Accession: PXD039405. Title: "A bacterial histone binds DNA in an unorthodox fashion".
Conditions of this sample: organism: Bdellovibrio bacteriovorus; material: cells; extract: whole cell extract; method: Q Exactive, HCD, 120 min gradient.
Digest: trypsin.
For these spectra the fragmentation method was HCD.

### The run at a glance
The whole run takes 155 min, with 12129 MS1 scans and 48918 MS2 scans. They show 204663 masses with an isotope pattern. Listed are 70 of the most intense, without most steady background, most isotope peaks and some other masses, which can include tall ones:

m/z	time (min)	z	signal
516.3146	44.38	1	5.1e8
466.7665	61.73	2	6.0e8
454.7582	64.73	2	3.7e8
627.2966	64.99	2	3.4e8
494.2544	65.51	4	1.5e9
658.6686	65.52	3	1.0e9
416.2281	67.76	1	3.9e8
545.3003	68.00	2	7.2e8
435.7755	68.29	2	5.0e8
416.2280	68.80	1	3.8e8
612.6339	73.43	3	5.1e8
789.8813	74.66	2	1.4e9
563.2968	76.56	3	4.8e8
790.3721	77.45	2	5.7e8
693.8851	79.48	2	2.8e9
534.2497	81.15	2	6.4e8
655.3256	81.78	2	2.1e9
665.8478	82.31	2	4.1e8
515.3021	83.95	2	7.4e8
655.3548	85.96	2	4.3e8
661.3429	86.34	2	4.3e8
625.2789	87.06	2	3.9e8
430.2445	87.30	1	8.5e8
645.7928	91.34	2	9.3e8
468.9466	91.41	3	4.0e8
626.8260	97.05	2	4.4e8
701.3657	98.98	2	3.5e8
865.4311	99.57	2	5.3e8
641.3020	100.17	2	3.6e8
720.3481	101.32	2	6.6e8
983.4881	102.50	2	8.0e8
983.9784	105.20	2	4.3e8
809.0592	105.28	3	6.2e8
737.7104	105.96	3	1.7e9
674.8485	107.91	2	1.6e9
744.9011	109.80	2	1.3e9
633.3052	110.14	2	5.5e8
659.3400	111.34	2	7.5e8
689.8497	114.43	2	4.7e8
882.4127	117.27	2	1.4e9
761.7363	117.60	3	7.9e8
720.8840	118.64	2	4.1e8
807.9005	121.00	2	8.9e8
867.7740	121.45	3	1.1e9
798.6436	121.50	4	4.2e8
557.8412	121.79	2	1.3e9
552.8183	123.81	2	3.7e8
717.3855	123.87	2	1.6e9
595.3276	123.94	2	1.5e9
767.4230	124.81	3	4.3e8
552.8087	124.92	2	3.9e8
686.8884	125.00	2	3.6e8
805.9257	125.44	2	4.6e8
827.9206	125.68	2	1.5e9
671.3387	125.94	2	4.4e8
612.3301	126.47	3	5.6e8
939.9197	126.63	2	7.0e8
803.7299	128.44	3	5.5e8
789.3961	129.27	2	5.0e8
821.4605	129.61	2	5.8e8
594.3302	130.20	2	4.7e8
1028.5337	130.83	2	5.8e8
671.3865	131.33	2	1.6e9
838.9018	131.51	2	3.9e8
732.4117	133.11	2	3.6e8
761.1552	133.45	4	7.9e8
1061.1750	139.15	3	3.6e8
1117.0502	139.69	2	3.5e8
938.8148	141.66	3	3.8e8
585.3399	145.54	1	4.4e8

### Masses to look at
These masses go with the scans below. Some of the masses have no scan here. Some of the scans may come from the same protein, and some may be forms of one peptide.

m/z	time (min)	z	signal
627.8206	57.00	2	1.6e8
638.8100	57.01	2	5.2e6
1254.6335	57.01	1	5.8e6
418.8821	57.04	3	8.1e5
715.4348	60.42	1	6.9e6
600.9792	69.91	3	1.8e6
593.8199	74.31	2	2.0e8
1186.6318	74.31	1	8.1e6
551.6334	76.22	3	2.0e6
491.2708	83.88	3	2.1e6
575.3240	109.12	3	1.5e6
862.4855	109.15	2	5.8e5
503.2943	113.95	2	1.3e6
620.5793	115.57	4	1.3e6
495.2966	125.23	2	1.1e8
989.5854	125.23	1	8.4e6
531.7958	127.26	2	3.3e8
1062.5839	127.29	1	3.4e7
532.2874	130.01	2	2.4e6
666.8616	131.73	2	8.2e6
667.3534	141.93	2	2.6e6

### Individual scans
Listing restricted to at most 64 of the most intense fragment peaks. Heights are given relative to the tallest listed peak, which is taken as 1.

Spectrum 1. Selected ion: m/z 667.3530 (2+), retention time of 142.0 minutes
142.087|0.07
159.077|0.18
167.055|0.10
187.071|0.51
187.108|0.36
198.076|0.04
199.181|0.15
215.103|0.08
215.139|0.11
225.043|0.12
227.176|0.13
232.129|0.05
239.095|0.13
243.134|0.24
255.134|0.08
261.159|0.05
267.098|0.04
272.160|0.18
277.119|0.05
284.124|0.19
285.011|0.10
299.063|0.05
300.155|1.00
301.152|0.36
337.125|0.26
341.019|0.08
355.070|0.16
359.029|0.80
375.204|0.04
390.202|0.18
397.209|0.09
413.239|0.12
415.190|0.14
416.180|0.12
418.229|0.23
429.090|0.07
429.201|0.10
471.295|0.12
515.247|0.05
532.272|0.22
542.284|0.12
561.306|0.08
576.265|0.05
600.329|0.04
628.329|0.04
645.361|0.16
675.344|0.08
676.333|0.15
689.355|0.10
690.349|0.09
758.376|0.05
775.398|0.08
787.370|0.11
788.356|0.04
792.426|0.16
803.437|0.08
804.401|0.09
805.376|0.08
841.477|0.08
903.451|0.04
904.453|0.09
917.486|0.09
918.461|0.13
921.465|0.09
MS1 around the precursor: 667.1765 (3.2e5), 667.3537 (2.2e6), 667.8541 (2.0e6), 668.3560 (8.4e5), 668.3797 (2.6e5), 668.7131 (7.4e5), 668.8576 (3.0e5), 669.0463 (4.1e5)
Ions assigned:
- 232.129: y2 +NV
- 418.229: y3 +K(+58.01)
- 532.272: y4 +N
- 645.361: y5 +L
- 792.426: y6 +F
- 921.465: y7 +E
- 187.071: b2 +DA
- 300.155: b3 +I
- 413.239: b4 +L
- 542.284: b5 +E
- 689.355: b6 +F
- 215.103: y2-NH3
- 515.247: y4-NH3
- 628.329: y5-NH3
- 775.398: y6-NH3
- 903.451: y7-H2O
- 159.077: a2
- 272.160: a3
- 375.204: int(FLN)
- 390.202: int(LEF)
- 415.190: int(NK(+58.01)N)
- 561.306: int(FLNK(+58.01))
Proposed peptide: DAILEFLNK(+58.01)NV [0.75]
Protein: Thioredoxin (B9G79_06925, A0A1Z3N778), if the peptide is right

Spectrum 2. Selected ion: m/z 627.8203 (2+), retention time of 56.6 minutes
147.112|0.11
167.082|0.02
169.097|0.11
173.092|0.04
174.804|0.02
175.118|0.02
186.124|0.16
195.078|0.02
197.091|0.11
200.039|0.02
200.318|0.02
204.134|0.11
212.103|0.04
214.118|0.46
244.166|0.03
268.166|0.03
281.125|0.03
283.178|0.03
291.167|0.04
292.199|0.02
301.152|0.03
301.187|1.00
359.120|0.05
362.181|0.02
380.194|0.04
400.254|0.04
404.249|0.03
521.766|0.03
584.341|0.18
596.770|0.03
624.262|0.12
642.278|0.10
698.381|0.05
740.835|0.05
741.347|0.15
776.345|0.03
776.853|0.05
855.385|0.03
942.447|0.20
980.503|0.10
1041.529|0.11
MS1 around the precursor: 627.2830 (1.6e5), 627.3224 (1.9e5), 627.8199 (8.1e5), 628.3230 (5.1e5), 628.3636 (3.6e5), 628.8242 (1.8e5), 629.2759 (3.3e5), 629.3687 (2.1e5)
Ions assigned:
- 147.112: y1 +K
- 204.134: y2 +G
- 301.187: y3 +P
- 400.254: y4 +V
- 584.341: y6 +PS
- 698.381: y7 +N
- 942.447: y9 +DE
- 1041.529: y10 +V
- 214.118: b2 +VN
- 855.385: b8
- 283.178: y3-H2O
- 197.091: b2-NH3
- 186.124: a2
- 212.103: int(NP)
- 359.120: int(DEN)
Proposed peptide: VNVDENPSVPGK [0.99]
Protein: Thioredoxin (B9G79_06925, A0A1Z3N778)

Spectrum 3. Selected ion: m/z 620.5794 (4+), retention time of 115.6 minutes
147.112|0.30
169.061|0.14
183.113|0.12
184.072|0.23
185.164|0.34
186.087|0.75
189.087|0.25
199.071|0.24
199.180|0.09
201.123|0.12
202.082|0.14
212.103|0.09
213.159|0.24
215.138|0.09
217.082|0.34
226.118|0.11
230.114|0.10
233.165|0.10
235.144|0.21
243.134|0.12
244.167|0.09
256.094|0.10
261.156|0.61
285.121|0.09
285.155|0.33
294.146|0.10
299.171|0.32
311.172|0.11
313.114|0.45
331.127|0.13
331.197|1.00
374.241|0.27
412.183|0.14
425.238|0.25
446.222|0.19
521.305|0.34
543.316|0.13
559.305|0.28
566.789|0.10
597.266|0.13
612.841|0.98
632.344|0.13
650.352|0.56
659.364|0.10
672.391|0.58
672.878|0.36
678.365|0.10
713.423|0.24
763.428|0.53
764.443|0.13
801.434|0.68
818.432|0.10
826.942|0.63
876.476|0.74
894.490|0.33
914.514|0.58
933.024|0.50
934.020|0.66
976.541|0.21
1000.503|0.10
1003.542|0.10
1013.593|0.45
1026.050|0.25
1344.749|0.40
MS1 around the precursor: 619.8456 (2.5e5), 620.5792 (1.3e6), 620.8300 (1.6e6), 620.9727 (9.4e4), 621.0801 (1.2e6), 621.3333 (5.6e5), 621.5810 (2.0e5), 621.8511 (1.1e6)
Ions assigned:
- 147.112: y1 +K
- 261.156: y2 +N
- 374.241: y3 +L
- 521.305: y4 +F
- 650.352: y5 +E
- 763.428: y6 +L
- 1344.749: y11
- 672.878: y11++
- 826.942: y14++ +GNH
- 876.476: y15++ +V
- 933.024: y16++ +L
- 202.082: b3 +GGS
- 331.127: b4 +E
- 632.344: y5-H2O
- 818.432: y14-NH3++
- 184.072: b3-H2O
- 313.114: b4-H2O
- 412.183: b5-H2O
- 597.266: b7-H2O
- 285.155: int(VGQ)
- 299.171: int(GQL)
Proposed peptide: GGSEVGQLVGNHPK(+57.02)DAILEFLNK [0.70]
Protein: Thioredoxin (B9G79_06925, A0A1Z3N778), if the peptide is right

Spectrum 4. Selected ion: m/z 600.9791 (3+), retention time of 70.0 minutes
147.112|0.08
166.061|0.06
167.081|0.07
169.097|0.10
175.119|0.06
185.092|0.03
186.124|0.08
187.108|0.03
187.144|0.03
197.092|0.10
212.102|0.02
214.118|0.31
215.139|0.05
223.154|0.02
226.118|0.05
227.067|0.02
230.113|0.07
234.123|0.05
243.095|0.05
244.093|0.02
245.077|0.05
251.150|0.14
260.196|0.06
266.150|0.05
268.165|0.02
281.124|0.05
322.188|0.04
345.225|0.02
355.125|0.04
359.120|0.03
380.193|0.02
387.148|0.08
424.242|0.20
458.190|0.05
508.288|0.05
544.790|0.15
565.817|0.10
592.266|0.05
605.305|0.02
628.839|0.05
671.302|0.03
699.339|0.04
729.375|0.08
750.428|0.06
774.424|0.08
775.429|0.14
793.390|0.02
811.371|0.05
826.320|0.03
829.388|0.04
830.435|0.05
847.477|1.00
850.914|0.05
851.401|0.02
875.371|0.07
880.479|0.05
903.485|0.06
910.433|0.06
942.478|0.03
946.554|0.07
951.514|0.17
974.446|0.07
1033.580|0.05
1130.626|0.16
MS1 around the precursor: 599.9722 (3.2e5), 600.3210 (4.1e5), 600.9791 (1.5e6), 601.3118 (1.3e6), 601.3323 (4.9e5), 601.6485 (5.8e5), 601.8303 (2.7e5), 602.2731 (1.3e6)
Against scan 2, the neutral mass is about 546.29 Da heavier. The peaks in common include scan 2's b2. Moved by the same mass: scan 2's y2 to 750.428 (y6 here), y3 to 847.477 (y7 here), y4 to 946.554 (y8 here), y6 to 1130.626 (y10 here).
Ions assigned:
- 175.119: y1 +R
- 345.225: y3 +GI
- 508.288: y4 +Y
- 750.428: y6 +GK(+57.02)
- 847.477: y7 +P
- 424.242: y7++
- 946.554: y8 +V
- 1033.580: y9 +S
- 1130.626: y10 +P
- 565.817: y10++
- 214.118: b2 +VN
- 671.302: b6
- 197.092: b2-NH3
- 186.124: a2
- 167.081: int(PS-H2O)
- 169.097: int(SV-H2O)
- 185.092: int(PS)
- 187.108: int(SV)
- 212.102: int(NP)
- 227.067: int(DE-H2O)
- 244.093: int(EN)
- 245.077: int(DE)
- 359.120: int(DEN)
- 458.190: int(NVDE)
Proposed peptide: VNVDENPSVPGK(+57.02)YGIR [0.75]
Protein: Thioredoxin (B9G79_06925, A0A1Z3N778), if the peptide is right

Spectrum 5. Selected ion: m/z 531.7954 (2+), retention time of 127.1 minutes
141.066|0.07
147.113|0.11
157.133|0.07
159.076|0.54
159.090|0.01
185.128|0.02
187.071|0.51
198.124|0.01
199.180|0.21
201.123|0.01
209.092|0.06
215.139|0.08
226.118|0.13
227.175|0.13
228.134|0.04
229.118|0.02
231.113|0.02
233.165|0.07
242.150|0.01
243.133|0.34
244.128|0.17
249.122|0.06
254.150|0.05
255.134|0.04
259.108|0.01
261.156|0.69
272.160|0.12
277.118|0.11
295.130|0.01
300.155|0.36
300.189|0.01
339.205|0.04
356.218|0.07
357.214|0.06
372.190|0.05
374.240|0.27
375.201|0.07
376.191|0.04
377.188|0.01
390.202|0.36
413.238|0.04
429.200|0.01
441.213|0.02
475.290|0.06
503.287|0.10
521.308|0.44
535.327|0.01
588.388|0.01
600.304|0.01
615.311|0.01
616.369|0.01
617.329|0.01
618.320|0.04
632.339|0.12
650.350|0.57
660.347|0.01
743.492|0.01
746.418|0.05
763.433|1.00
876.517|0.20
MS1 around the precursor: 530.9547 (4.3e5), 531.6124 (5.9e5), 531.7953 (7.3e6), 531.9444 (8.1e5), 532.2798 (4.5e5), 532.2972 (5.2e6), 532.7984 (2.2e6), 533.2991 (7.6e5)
Ions assigned:
- 147.113: y1 +K
- 261.156: y2 +N
- 374.240: y3 +L
- 521.308: y4 +F
- 650.350: y5 +E
- 763.433: y6 +L
- 876.517: y7 +I
- 187.071: b2 +DA
- 300.155: b3 +I
- 413.238: b4 +L
- 244.128: y2-NH3
- 357.214: y3-NH3
- 632.339: y5-H2O
- 159.076: a2
- 272.160: a3
- 157.133: int(AI-CO)
- 185.128: int(AI)
- 199.180: int(IL-CO)
- 215.139: int(LE-CO)
- 227.175: int(IL)
- 228.134: int(LN)
- 243.133: int(LE)
- 249.122: int(EF-CO)
- 259.108: int(EF-H2O)
- 277.118: int(EF)
- 356.218: int(ILE)
- 372.190: int(LEF-H2O)
- 375.201: int(FLN)
- 390.202: int(LEF)
- 503.287: int(ILEF)
Proposed peptide: DAILEFLNK [0.99]
Protein: Thioredoxin (B9G79_06925, A0A1Z3N778)

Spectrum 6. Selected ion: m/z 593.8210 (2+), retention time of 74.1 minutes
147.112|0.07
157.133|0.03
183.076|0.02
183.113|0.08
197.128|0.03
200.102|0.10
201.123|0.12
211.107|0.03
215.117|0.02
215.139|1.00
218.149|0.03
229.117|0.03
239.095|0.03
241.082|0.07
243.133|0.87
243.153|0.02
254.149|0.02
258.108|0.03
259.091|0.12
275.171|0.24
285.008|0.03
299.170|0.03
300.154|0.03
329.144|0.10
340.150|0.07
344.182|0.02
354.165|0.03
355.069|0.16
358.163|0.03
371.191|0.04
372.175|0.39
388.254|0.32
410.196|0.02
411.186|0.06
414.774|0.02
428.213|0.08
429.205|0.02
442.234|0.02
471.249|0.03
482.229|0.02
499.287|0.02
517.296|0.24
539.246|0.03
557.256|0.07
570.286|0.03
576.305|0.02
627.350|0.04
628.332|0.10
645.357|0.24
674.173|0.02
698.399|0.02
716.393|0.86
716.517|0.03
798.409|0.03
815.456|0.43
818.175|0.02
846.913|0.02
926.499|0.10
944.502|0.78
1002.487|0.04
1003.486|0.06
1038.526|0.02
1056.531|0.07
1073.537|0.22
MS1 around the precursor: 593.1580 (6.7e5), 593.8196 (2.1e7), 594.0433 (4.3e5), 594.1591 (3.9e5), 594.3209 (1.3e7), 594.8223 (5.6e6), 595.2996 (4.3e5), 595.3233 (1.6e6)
Ions assigned:
- 147.112: y1 +K
- 218.149: y2 +A
- 275.171: y3 +G
- 388.254: y4 +L
- 517.296: y5 +E
- 645.357: y6 +Q
- 716.393: y7 +A
- 815.456: y8 +V
- 944.502: y9 +E
- 1073.537: y10 +E
- 243.133: b2 +LE
- 372.175: b3 +E
- 471.249: b4 +V
- 201.123: y2-NH3
- 499.287: y5-H2O
- 627.350: y6-H2O
- 628.332: y6-NH3
- 926.499: y9-H2O
- 354.165: b3-H2O
- 215.139: a2
- 344.182: a3
- 200.102: int(AQ)
- 211.107: int(EV-H2O)
- 229.117: int(EV)
- 241.082: int(EE-H2O)
- 258.108: int(QE)
- 259.091: int(EE)
- 299.170: int(VAQ)
- 300.154: int(EVA)
- 329.144: int(AQE)
- 371.191: int(QEL)
- 428.213: int(EVAQ)
Proposed peptide: LEEVAQELGAK [0.99]
Protein: Thioredoxin (B9G79_06925, A0A1Z3N778)

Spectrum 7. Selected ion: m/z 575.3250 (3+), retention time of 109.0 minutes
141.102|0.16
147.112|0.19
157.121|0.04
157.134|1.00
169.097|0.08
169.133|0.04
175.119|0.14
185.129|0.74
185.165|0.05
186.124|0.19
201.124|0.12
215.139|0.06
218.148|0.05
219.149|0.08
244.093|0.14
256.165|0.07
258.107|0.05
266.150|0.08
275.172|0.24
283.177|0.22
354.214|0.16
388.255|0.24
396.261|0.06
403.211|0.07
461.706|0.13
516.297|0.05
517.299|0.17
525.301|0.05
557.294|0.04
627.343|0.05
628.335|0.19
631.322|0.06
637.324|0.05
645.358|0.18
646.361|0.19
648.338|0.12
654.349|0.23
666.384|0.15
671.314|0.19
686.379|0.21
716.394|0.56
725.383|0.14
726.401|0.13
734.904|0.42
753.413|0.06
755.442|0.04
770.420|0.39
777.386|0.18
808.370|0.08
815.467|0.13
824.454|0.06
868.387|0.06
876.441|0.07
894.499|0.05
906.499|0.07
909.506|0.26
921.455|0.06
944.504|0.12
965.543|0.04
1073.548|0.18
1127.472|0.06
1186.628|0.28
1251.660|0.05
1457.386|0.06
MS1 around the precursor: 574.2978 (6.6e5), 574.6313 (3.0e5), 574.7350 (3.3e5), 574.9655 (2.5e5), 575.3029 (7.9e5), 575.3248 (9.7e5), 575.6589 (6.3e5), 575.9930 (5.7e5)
Relative to scan 6, this peptide measures about 537.33 Da heavier. Shared peaks include scan 6's y3, y4, y5, y6, y7, y8, y9 and y10. Shifted by that mass: scan 6's b3 to 909.506 (b8 here).
Ions assigned:
- 147.112: y1 +K
- 218.148: y2 +A
- 275.172: y3 +G
- 388.255: y4 +L
- 517.299: y5 +E
- 645.358: y6 +Q
- 716.394: y7 +A
- 815.467: y8 +V
- 944.504: y9 +E
- 1073.548: y10 +E
- 1186.628: y11 +L
- 686.379: y12++ +K(+57.02)
- 734.904: y13++ +P
- 770.420: y14++ +A
- 185.129: b2 +AL
- 256.165: b3 +A
- 909.506: b8
- 201.124: y2-NH3
- 627.343: y6-H2O
- 628.335: y6-NH3
- 157.134: a2
- 141.102: int(AP-CO)
- 169.097: int(AP)
- 258.107: int(QE)
- 283.177: int(PK(+57.02))
- 354.214: int(APK(+57.02))
- 396.261: int(PK(+57.02)L)
- 525.301: int(PK(+57.02)LE)
- 557.294: int(K(+57.02)LEE)
- 654.349: int(PK(+57.02)LEE)
- 753.413: int(PK(+57.02)LEEV)
Proposed peptide: ALAPK(+57.02)LEEVAQELGAK [0.90]
Protein: Thioredoxin (B9G79_06925, A0A1Z3N778)

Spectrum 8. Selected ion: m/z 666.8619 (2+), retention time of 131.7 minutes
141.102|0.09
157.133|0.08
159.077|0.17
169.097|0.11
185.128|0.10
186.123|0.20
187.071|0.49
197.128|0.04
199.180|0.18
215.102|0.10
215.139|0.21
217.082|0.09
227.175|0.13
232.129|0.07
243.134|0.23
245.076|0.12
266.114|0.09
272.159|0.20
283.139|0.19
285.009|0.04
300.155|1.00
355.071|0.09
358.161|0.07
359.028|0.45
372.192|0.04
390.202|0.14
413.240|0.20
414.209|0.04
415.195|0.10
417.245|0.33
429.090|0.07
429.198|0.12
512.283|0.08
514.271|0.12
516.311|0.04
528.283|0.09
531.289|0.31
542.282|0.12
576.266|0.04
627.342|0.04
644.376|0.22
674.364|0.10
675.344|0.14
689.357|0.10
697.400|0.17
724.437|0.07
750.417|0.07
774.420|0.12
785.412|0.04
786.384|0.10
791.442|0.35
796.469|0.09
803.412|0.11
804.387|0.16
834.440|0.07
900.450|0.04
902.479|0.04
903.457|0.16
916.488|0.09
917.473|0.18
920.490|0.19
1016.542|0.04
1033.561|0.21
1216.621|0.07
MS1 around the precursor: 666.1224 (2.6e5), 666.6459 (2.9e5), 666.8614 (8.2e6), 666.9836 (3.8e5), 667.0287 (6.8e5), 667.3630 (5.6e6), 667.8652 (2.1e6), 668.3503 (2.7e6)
Against scan 5, the neutral mass is about 270.13 Da heavier. Shared peaks include scan 5's b2, b3 and b4. Moved by the same mass: scan 5's y1 to 417.245 (y3 here), y2 to 531.289 (y4 here), y3 to 644.376 (y5 here), y4 to 791.442 (y6 here), y5 to 920.490 (y7 here).
Ions assigned:
- 232.129: y2 +NV
- 417.245: y3 +K(+57.02)
- 531.289: y4 +N
- 644.376: y5 +L
- 791.442: y6 +F
- 920.490: y7 +E
- 1033.561: y8 +L
- 187.071: b2 +DA
- 300.155: b3 +I
- 413.240: b4 +L
- 542.282: b5 +E
- 689.357: b6 +F
- 916.488: b8 +LN
- 215.102: y2-NH3
- 514.271: y4-NH3
- 627.342: y5-NH3
- 774.420: y6-NH3
- 902.479: y7-H2O
- 903.457: y7-NH3
- 1016.542: y8-NH3
- 159.077: a2
- 272.159: a3
- 157.133: int(AI-CO)
- 185.128: int(AI)
- 199.180: int(IL-CO)
- 215.139: int(LE-CO)
- 227.175: int(IL)
- 243.134: int(LE)
- 372.192: int(LEF-H2O)
- 390.202: int(LEF)
- 414.209: int(NK(+57.02)N)
Proposed peptide: DAILEFLNK(+57.02)NV [0.90]
Protein: Thioredoxin (B9G79_06925, A0A1Z3N778)

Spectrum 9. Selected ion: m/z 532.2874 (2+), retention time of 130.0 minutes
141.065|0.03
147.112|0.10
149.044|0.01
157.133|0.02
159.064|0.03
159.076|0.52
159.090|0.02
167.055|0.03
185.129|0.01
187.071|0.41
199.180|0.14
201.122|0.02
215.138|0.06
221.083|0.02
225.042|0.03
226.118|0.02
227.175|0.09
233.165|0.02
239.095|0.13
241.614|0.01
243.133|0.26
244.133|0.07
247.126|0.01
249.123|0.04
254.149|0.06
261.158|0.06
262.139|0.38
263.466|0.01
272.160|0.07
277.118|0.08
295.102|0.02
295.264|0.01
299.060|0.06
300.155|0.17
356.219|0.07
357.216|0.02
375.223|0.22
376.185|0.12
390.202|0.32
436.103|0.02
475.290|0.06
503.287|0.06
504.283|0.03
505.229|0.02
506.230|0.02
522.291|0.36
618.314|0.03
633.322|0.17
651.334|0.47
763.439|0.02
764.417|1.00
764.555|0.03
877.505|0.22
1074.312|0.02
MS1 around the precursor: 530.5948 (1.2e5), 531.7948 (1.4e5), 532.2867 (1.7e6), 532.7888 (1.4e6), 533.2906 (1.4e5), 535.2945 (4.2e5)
Against scan 5, this peptide measures about 0.98 Da heavier. The peaks in common include scan 5's b2, b3 and y1. Moved by the same mass: that scan's y2 to 262.139, y3 to 375.223, y4 to 522.291, y5 to 651.334, y6 to 764.417.
Ions assigned:
- 147.112: y1 +K
- 262.139: y2 +N(+0.98)
- 375.223: y3 +L
- 522.291: y4 +F
- 651.334: y5 +E
- 764.417: y6 +L
- 877.505: y7 +I
- 187.071: b2 +DA
- 300.155: b3 +I
- 504.283: y4-H2O
- 633.322: y5-H2O
- 159.076: a2
- 272.160: a3
- 157.133: int(AI-CO)
- 185.129: int(AI)
- 199.180: int(IL-CO)
- 215.138: int(LE-CO)
- 227.175: int(IL)
- 233.165: int(FL-CO)
- 243.133: int(LE)
- 249.123: int(EF-CO)
- 261.158: int(FL)
- 277.118: int(EF)
- 356.219: int(ILE)
- 376.185: int(FLN(+0.98))
- 390.202: int(LEF)
- 503.287: int(ILEF)
- 505.229: int(EFLN(+0.98))
Proposed peptide: DAILEFLN(+0.98)K [0.98]
Protein: Thioredoxin (B9G79_06925, A0A1Z3N778)

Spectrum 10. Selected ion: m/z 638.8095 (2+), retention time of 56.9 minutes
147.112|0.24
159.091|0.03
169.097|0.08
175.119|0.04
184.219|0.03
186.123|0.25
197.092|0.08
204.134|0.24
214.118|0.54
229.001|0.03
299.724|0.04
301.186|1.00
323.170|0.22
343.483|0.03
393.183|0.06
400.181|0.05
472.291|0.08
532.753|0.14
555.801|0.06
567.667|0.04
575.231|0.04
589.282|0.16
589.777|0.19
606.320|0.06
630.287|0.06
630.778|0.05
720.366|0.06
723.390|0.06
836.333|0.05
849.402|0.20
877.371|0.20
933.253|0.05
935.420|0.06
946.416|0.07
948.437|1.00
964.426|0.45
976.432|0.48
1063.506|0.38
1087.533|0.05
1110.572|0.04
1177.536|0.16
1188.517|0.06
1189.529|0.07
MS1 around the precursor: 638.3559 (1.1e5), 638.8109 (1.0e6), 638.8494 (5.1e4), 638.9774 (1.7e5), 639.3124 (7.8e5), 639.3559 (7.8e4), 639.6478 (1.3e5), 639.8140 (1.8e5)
Ions assigned: none made
Proposed peptide: not identified

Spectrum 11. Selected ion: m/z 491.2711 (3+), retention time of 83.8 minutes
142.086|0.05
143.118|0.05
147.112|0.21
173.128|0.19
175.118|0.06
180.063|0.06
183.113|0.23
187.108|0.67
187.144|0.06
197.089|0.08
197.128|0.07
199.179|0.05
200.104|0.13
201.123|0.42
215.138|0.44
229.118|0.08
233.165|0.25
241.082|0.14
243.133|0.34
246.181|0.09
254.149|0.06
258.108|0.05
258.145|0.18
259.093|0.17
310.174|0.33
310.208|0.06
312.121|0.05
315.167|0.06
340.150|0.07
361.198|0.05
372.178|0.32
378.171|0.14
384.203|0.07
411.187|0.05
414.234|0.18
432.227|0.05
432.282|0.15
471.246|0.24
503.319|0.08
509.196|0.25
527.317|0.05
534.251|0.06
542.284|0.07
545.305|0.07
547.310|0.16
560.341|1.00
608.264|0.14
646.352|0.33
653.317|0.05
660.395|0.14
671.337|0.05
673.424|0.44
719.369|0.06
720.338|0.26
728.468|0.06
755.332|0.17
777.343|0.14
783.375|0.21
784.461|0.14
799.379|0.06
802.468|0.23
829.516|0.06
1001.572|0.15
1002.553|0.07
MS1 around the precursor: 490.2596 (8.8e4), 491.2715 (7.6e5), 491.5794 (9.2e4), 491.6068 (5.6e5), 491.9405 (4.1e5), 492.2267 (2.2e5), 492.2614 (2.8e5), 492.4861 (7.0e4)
Relative to scan 6, the neutral mass is about 285.16 Da heavier. Recurring here: scan 6's b2, b3, b4 and y1. Moved by the same mass: that scan's y2 to 503.319 (y4 here), y3 to 560.341 (y5 here), y4 to 673.424 (y6 here), y5 to 802.468 (y7 here), y7 to 1001.572 (y9 here).
Ions assigned:
- 147.112: y1 +K
- 246.181: y2 +V
- 432.282: y3 +K(+58.01)
- 503.319: y4 +A
- 560.341: y5 +G
- 673.424: y6 +L
- 802.468: y7 +E
- 1001.572: y9 +AQ
- 243.133: b2 +LE
- 372.178: b3 +E
- 471.246: b4 +V
- 542.284: b5 +A
- 799.379: b7 +QE
- 784.461: y7-H2O
- 653.317: b6-NH3
- 215.138: a2
- 315.167: int(GAK(+58.01))
- 414.234: int(GAK(+58.01)V)
Proposed peptide: LEEVAQELGAK(+58.01)VK [0.75]
Protein: Thioredoxin (B9G79_06925, A0A1Z3N778), if the peptide is right

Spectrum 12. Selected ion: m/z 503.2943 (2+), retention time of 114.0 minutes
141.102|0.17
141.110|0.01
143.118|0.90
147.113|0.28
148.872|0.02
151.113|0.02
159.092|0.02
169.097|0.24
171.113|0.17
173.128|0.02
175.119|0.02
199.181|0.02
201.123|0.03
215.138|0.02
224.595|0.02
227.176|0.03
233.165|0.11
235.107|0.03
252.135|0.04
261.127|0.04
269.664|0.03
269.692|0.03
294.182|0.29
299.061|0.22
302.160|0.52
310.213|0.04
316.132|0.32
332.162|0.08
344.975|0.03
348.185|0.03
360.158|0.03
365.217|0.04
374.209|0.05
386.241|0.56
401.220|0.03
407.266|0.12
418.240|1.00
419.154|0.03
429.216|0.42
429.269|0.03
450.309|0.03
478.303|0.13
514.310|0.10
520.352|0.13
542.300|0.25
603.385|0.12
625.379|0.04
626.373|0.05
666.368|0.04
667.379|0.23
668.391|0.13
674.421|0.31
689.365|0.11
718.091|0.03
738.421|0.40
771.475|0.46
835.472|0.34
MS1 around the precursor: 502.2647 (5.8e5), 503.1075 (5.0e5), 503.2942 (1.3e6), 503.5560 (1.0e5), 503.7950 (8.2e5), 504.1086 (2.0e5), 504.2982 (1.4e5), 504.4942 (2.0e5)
Ions assigned:
- 147.113: y1 +K
- 294.182: y2 +F
- 407.266: y3 +L
- 520.352: y4 +L
- 667.379: y5 +M(+15.99)
- 738.421: y6 +A
- 835.472: y7 +P
- 418.240: y7++
- 171.113: b2 +GI
- 603.385: y5-CH4SO
- 674.421: y6-CH4SO
- 771.475: y7-CH4SO
- 386.241: y7-CH4SO++
- 143.118: a2
- 141.102: int(PA-CO)
- 169.097: int(PA)
- 199.181: int(LL-CO)
- 227.176: int(LL)
- 261.127: int(M(+15.99)L)
- 316.132: int(PAM(+15.99))
- 332.162: int(AM(+15.99)L)
- 374.209: int(M(+15.99)LL)
- 429.216: int(IPAM(+15.99))
- 542.300: int(PAM(+15.99)LL)
- 689.365: int(PAM(+15.99)LLF)
Proposed peptide: GIPAM(+15.99)LLFK [0.99]
Protein: Thioredoxin (B9G79_06925, A0A1Z3N778)

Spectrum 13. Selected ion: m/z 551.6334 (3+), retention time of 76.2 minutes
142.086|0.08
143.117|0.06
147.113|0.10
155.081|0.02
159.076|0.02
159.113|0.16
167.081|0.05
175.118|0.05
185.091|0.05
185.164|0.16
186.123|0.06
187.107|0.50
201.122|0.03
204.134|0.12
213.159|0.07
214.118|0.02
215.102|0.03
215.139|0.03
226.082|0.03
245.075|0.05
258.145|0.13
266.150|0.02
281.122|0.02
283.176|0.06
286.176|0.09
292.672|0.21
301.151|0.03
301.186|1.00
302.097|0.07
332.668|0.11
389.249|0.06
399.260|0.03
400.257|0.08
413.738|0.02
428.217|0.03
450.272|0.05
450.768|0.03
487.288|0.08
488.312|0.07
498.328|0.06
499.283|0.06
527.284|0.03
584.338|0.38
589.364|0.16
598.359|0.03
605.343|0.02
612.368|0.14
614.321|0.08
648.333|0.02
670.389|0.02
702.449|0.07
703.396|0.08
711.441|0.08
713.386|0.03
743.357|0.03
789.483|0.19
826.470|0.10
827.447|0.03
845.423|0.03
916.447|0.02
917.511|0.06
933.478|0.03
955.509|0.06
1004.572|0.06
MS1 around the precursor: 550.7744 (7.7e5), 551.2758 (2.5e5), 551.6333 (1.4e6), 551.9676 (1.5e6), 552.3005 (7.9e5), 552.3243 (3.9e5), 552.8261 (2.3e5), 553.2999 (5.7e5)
Against scan 2, the neutral mass is about 398.25 Da heavier. Recurring here: scan 2's y1, y2, y3, y4 and y6. Shifted by that mass: that scan's b2 to 612.368 (b5 here).
Ions assigned:
- 147.113: y1 +K
- 204.134: y2 +G
- 301.186: y3 +P
- 400.257: y4 +V
- 487.288: y5 +S
- 584.338: y6 +P
- 292.672: y6++
- 213.159: b2 +IV
- 399.260: b3 +K(+58.01)
- 498.328: b4 +V
- 612.368: b5 +N
- 711.441: b6 +V
- 826.470: b7 +D
- 413.738: b7++
- 955.509: b8 +E
- 186.123: y2-H2O
- 187.107: y2-NH3
- 283.176: y3-H2O
- 185.164: a2
- 155.081: int(PG)
- 167.081: int(PS-H2O)
- 185.091: int(PS)
- 214.118: int(VN)
- 215.102: int(VD)
- 245.075: int(DE)
- 286.176: int(VK(+58.01))
- 428.217: int(VNVD)
- 499.283: int(VK(+58.01)VN)
Proposed peptide: IVK(+58.01)VNVDENPSVPGK [0.75]
Protein: Thioredoxin (B9G79_06925, A0A1Z3N778), if the peptide is right

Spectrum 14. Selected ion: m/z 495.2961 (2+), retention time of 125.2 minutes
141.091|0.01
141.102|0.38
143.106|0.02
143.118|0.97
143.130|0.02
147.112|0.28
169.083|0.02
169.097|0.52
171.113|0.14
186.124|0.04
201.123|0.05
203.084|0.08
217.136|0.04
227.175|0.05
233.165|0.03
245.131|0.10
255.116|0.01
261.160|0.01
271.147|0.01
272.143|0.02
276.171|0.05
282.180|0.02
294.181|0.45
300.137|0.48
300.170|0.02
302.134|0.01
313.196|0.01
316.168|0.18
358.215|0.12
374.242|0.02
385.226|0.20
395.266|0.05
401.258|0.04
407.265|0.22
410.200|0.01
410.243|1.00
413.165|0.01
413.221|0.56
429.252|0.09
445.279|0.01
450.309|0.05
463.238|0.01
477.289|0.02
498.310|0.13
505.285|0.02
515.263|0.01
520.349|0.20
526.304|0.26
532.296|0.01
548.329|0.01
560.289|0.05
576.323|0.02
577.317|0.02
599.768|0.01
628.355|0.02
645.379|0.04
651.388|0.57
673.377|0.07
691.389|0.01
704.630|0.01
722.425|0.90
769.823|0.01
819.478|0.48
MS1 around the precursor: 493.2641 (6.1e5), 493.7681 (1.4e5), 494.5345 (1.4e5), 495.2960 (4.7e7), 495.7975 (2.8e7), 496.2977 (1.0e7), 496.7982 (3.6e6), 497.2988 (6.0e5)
Relative to scan 12, the neutral mass is about 16.00 Da lighter. The peaks in common include that scan's b2, y1, y2, y3 and y4. Shifted by that mass, divided by the ion's charge: that scan's y5 to 651.388, y6 to 722.425, y7 to 819.478, y7++ to 410.243.
Ions assigned:
- 147.112: y1 +K
- 294.181: y2 +F
- 407.265: y3 +L
- 520.349: y4 +L
- 651.388: y5 +M
- 722.425: y6 +A
- 819.478: y7 +P
- 410.243: y7++
- 171.113: b2 +GI
- 276.171: y2-H2O
- 143.118: a2
- 141.102: int(PA-CO)
- 169.097: int(PA)
- 203.084: int(AM)
- 217.136: int(ML-CO)
- 227.175: int(LL)
- 233.165: int(LF-CO)
- 245.131: int(ML)
- 261.160: int(LF)
- 282.180: int(IPA)
- 300.137: int(PAM)
- 316.168: int(AML)
- 358.215: int(MLL)
- 374.242: int(LLF)
- 413.221: int(IPAM)
- 429.252: int(AMLL)
- 505.285: int(MLLF)
- 526.304: int(PAMLL)
- 673.377: int(PAMLLF)
Proposed peptide: GIPAMLLFK [0.99]
Protein: Thioredoxin (B9G79_06925, A0A1Z3N778)

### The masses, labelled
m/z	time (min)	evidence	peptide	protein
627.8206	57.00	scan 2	VNVDENPSVPGK	Thioredoxin (A0A1Z3N778)
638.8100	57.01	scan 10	unlabelled	-
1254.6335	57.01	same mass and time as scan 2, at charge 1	VNVDENPSVPGK	Thioredoxin (A0A1Z3N778)
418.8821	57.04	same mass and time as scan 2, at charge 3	VNVDENPSVPGK	Thioredoxin (A0A1Z3N778)
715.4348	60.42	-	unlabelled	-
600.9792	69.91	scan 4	VNVDENPSVPGK(+57.02)YGIR (uncertain)	Thioredoxin (A0A1Z3N778), if the peptide is right
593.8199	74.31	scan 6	LEEVAQELGAK	Thioredoxin (A0A1Z3N778)
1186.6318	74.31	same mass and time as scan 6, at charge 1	LEEVAQELGAK	Thioredoxin (A0A1Z3N778)
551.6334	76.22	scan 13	IVK(+58.01)VNVDENPSVPGK (uncertain)	Thioredoxin (A0A1Z3N778), if the peptide is right
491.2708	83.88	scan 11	LEEVAQELGAK(+58.01)VK (uncertain)	Thioredoxin (A0A1Z3N778), if the peptide is right
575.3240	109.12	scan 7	ALAPK(+57.02)LEEVAQELGAK	Thioredoxin (A0A1Z3N778)
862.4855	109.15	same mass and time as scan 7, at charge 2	ALAPK(+57.02)LEEVAQELGAK	Thioredoxin (A0A1Z3N778)
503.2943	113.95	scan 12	GIPAM(+15.99)LLFK	Thioredoxin (A0A1Z3N778)
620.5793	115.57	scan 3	GGSEVGQLVGNHPK(+57.02)DAILEFLNK (uncertain)	Thioredoxin (A0A1Z3N778), if the peptide is right
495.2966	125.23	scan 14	GIPAMLLFK	Thioredoxin (A0A1Z3N778)
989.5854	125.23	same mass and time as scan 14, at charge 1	GIPAMLLFK	Thioredoxin (A0A1Z3N778)
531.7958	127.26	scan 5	DAILEFLNK	Thioredoxin (A0A1Z3N778)
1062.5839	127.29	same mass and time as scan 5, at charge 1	DAILEFLNK	Thioredoxin (A0A1Z3N778)
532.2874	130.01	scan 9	DAILEFLN(+0.98)K	Thioredoxin (A0A1Z3N778)
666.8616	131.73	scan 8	DAILEFLNK(+57.02)NV	Thioredoxin (A0A1Z3N778)
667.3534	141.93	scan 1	DAILEFLNK(+58.01)NV (uncertain)	Thioredoxin (A0A1Z3N778), if the peptide is right

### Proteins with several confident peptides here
- Scans 2, 5, 6, 7, 8, 9, 12 and 14: 6 peptides of Thioredoxin (B9G79_06925, A0A1Z3N778). These scans cover residues 38-53, 59-70, 75-83 and 98-108 of its 108 residues. Scans 1, 3, 4, 11 and 13 may belong here too.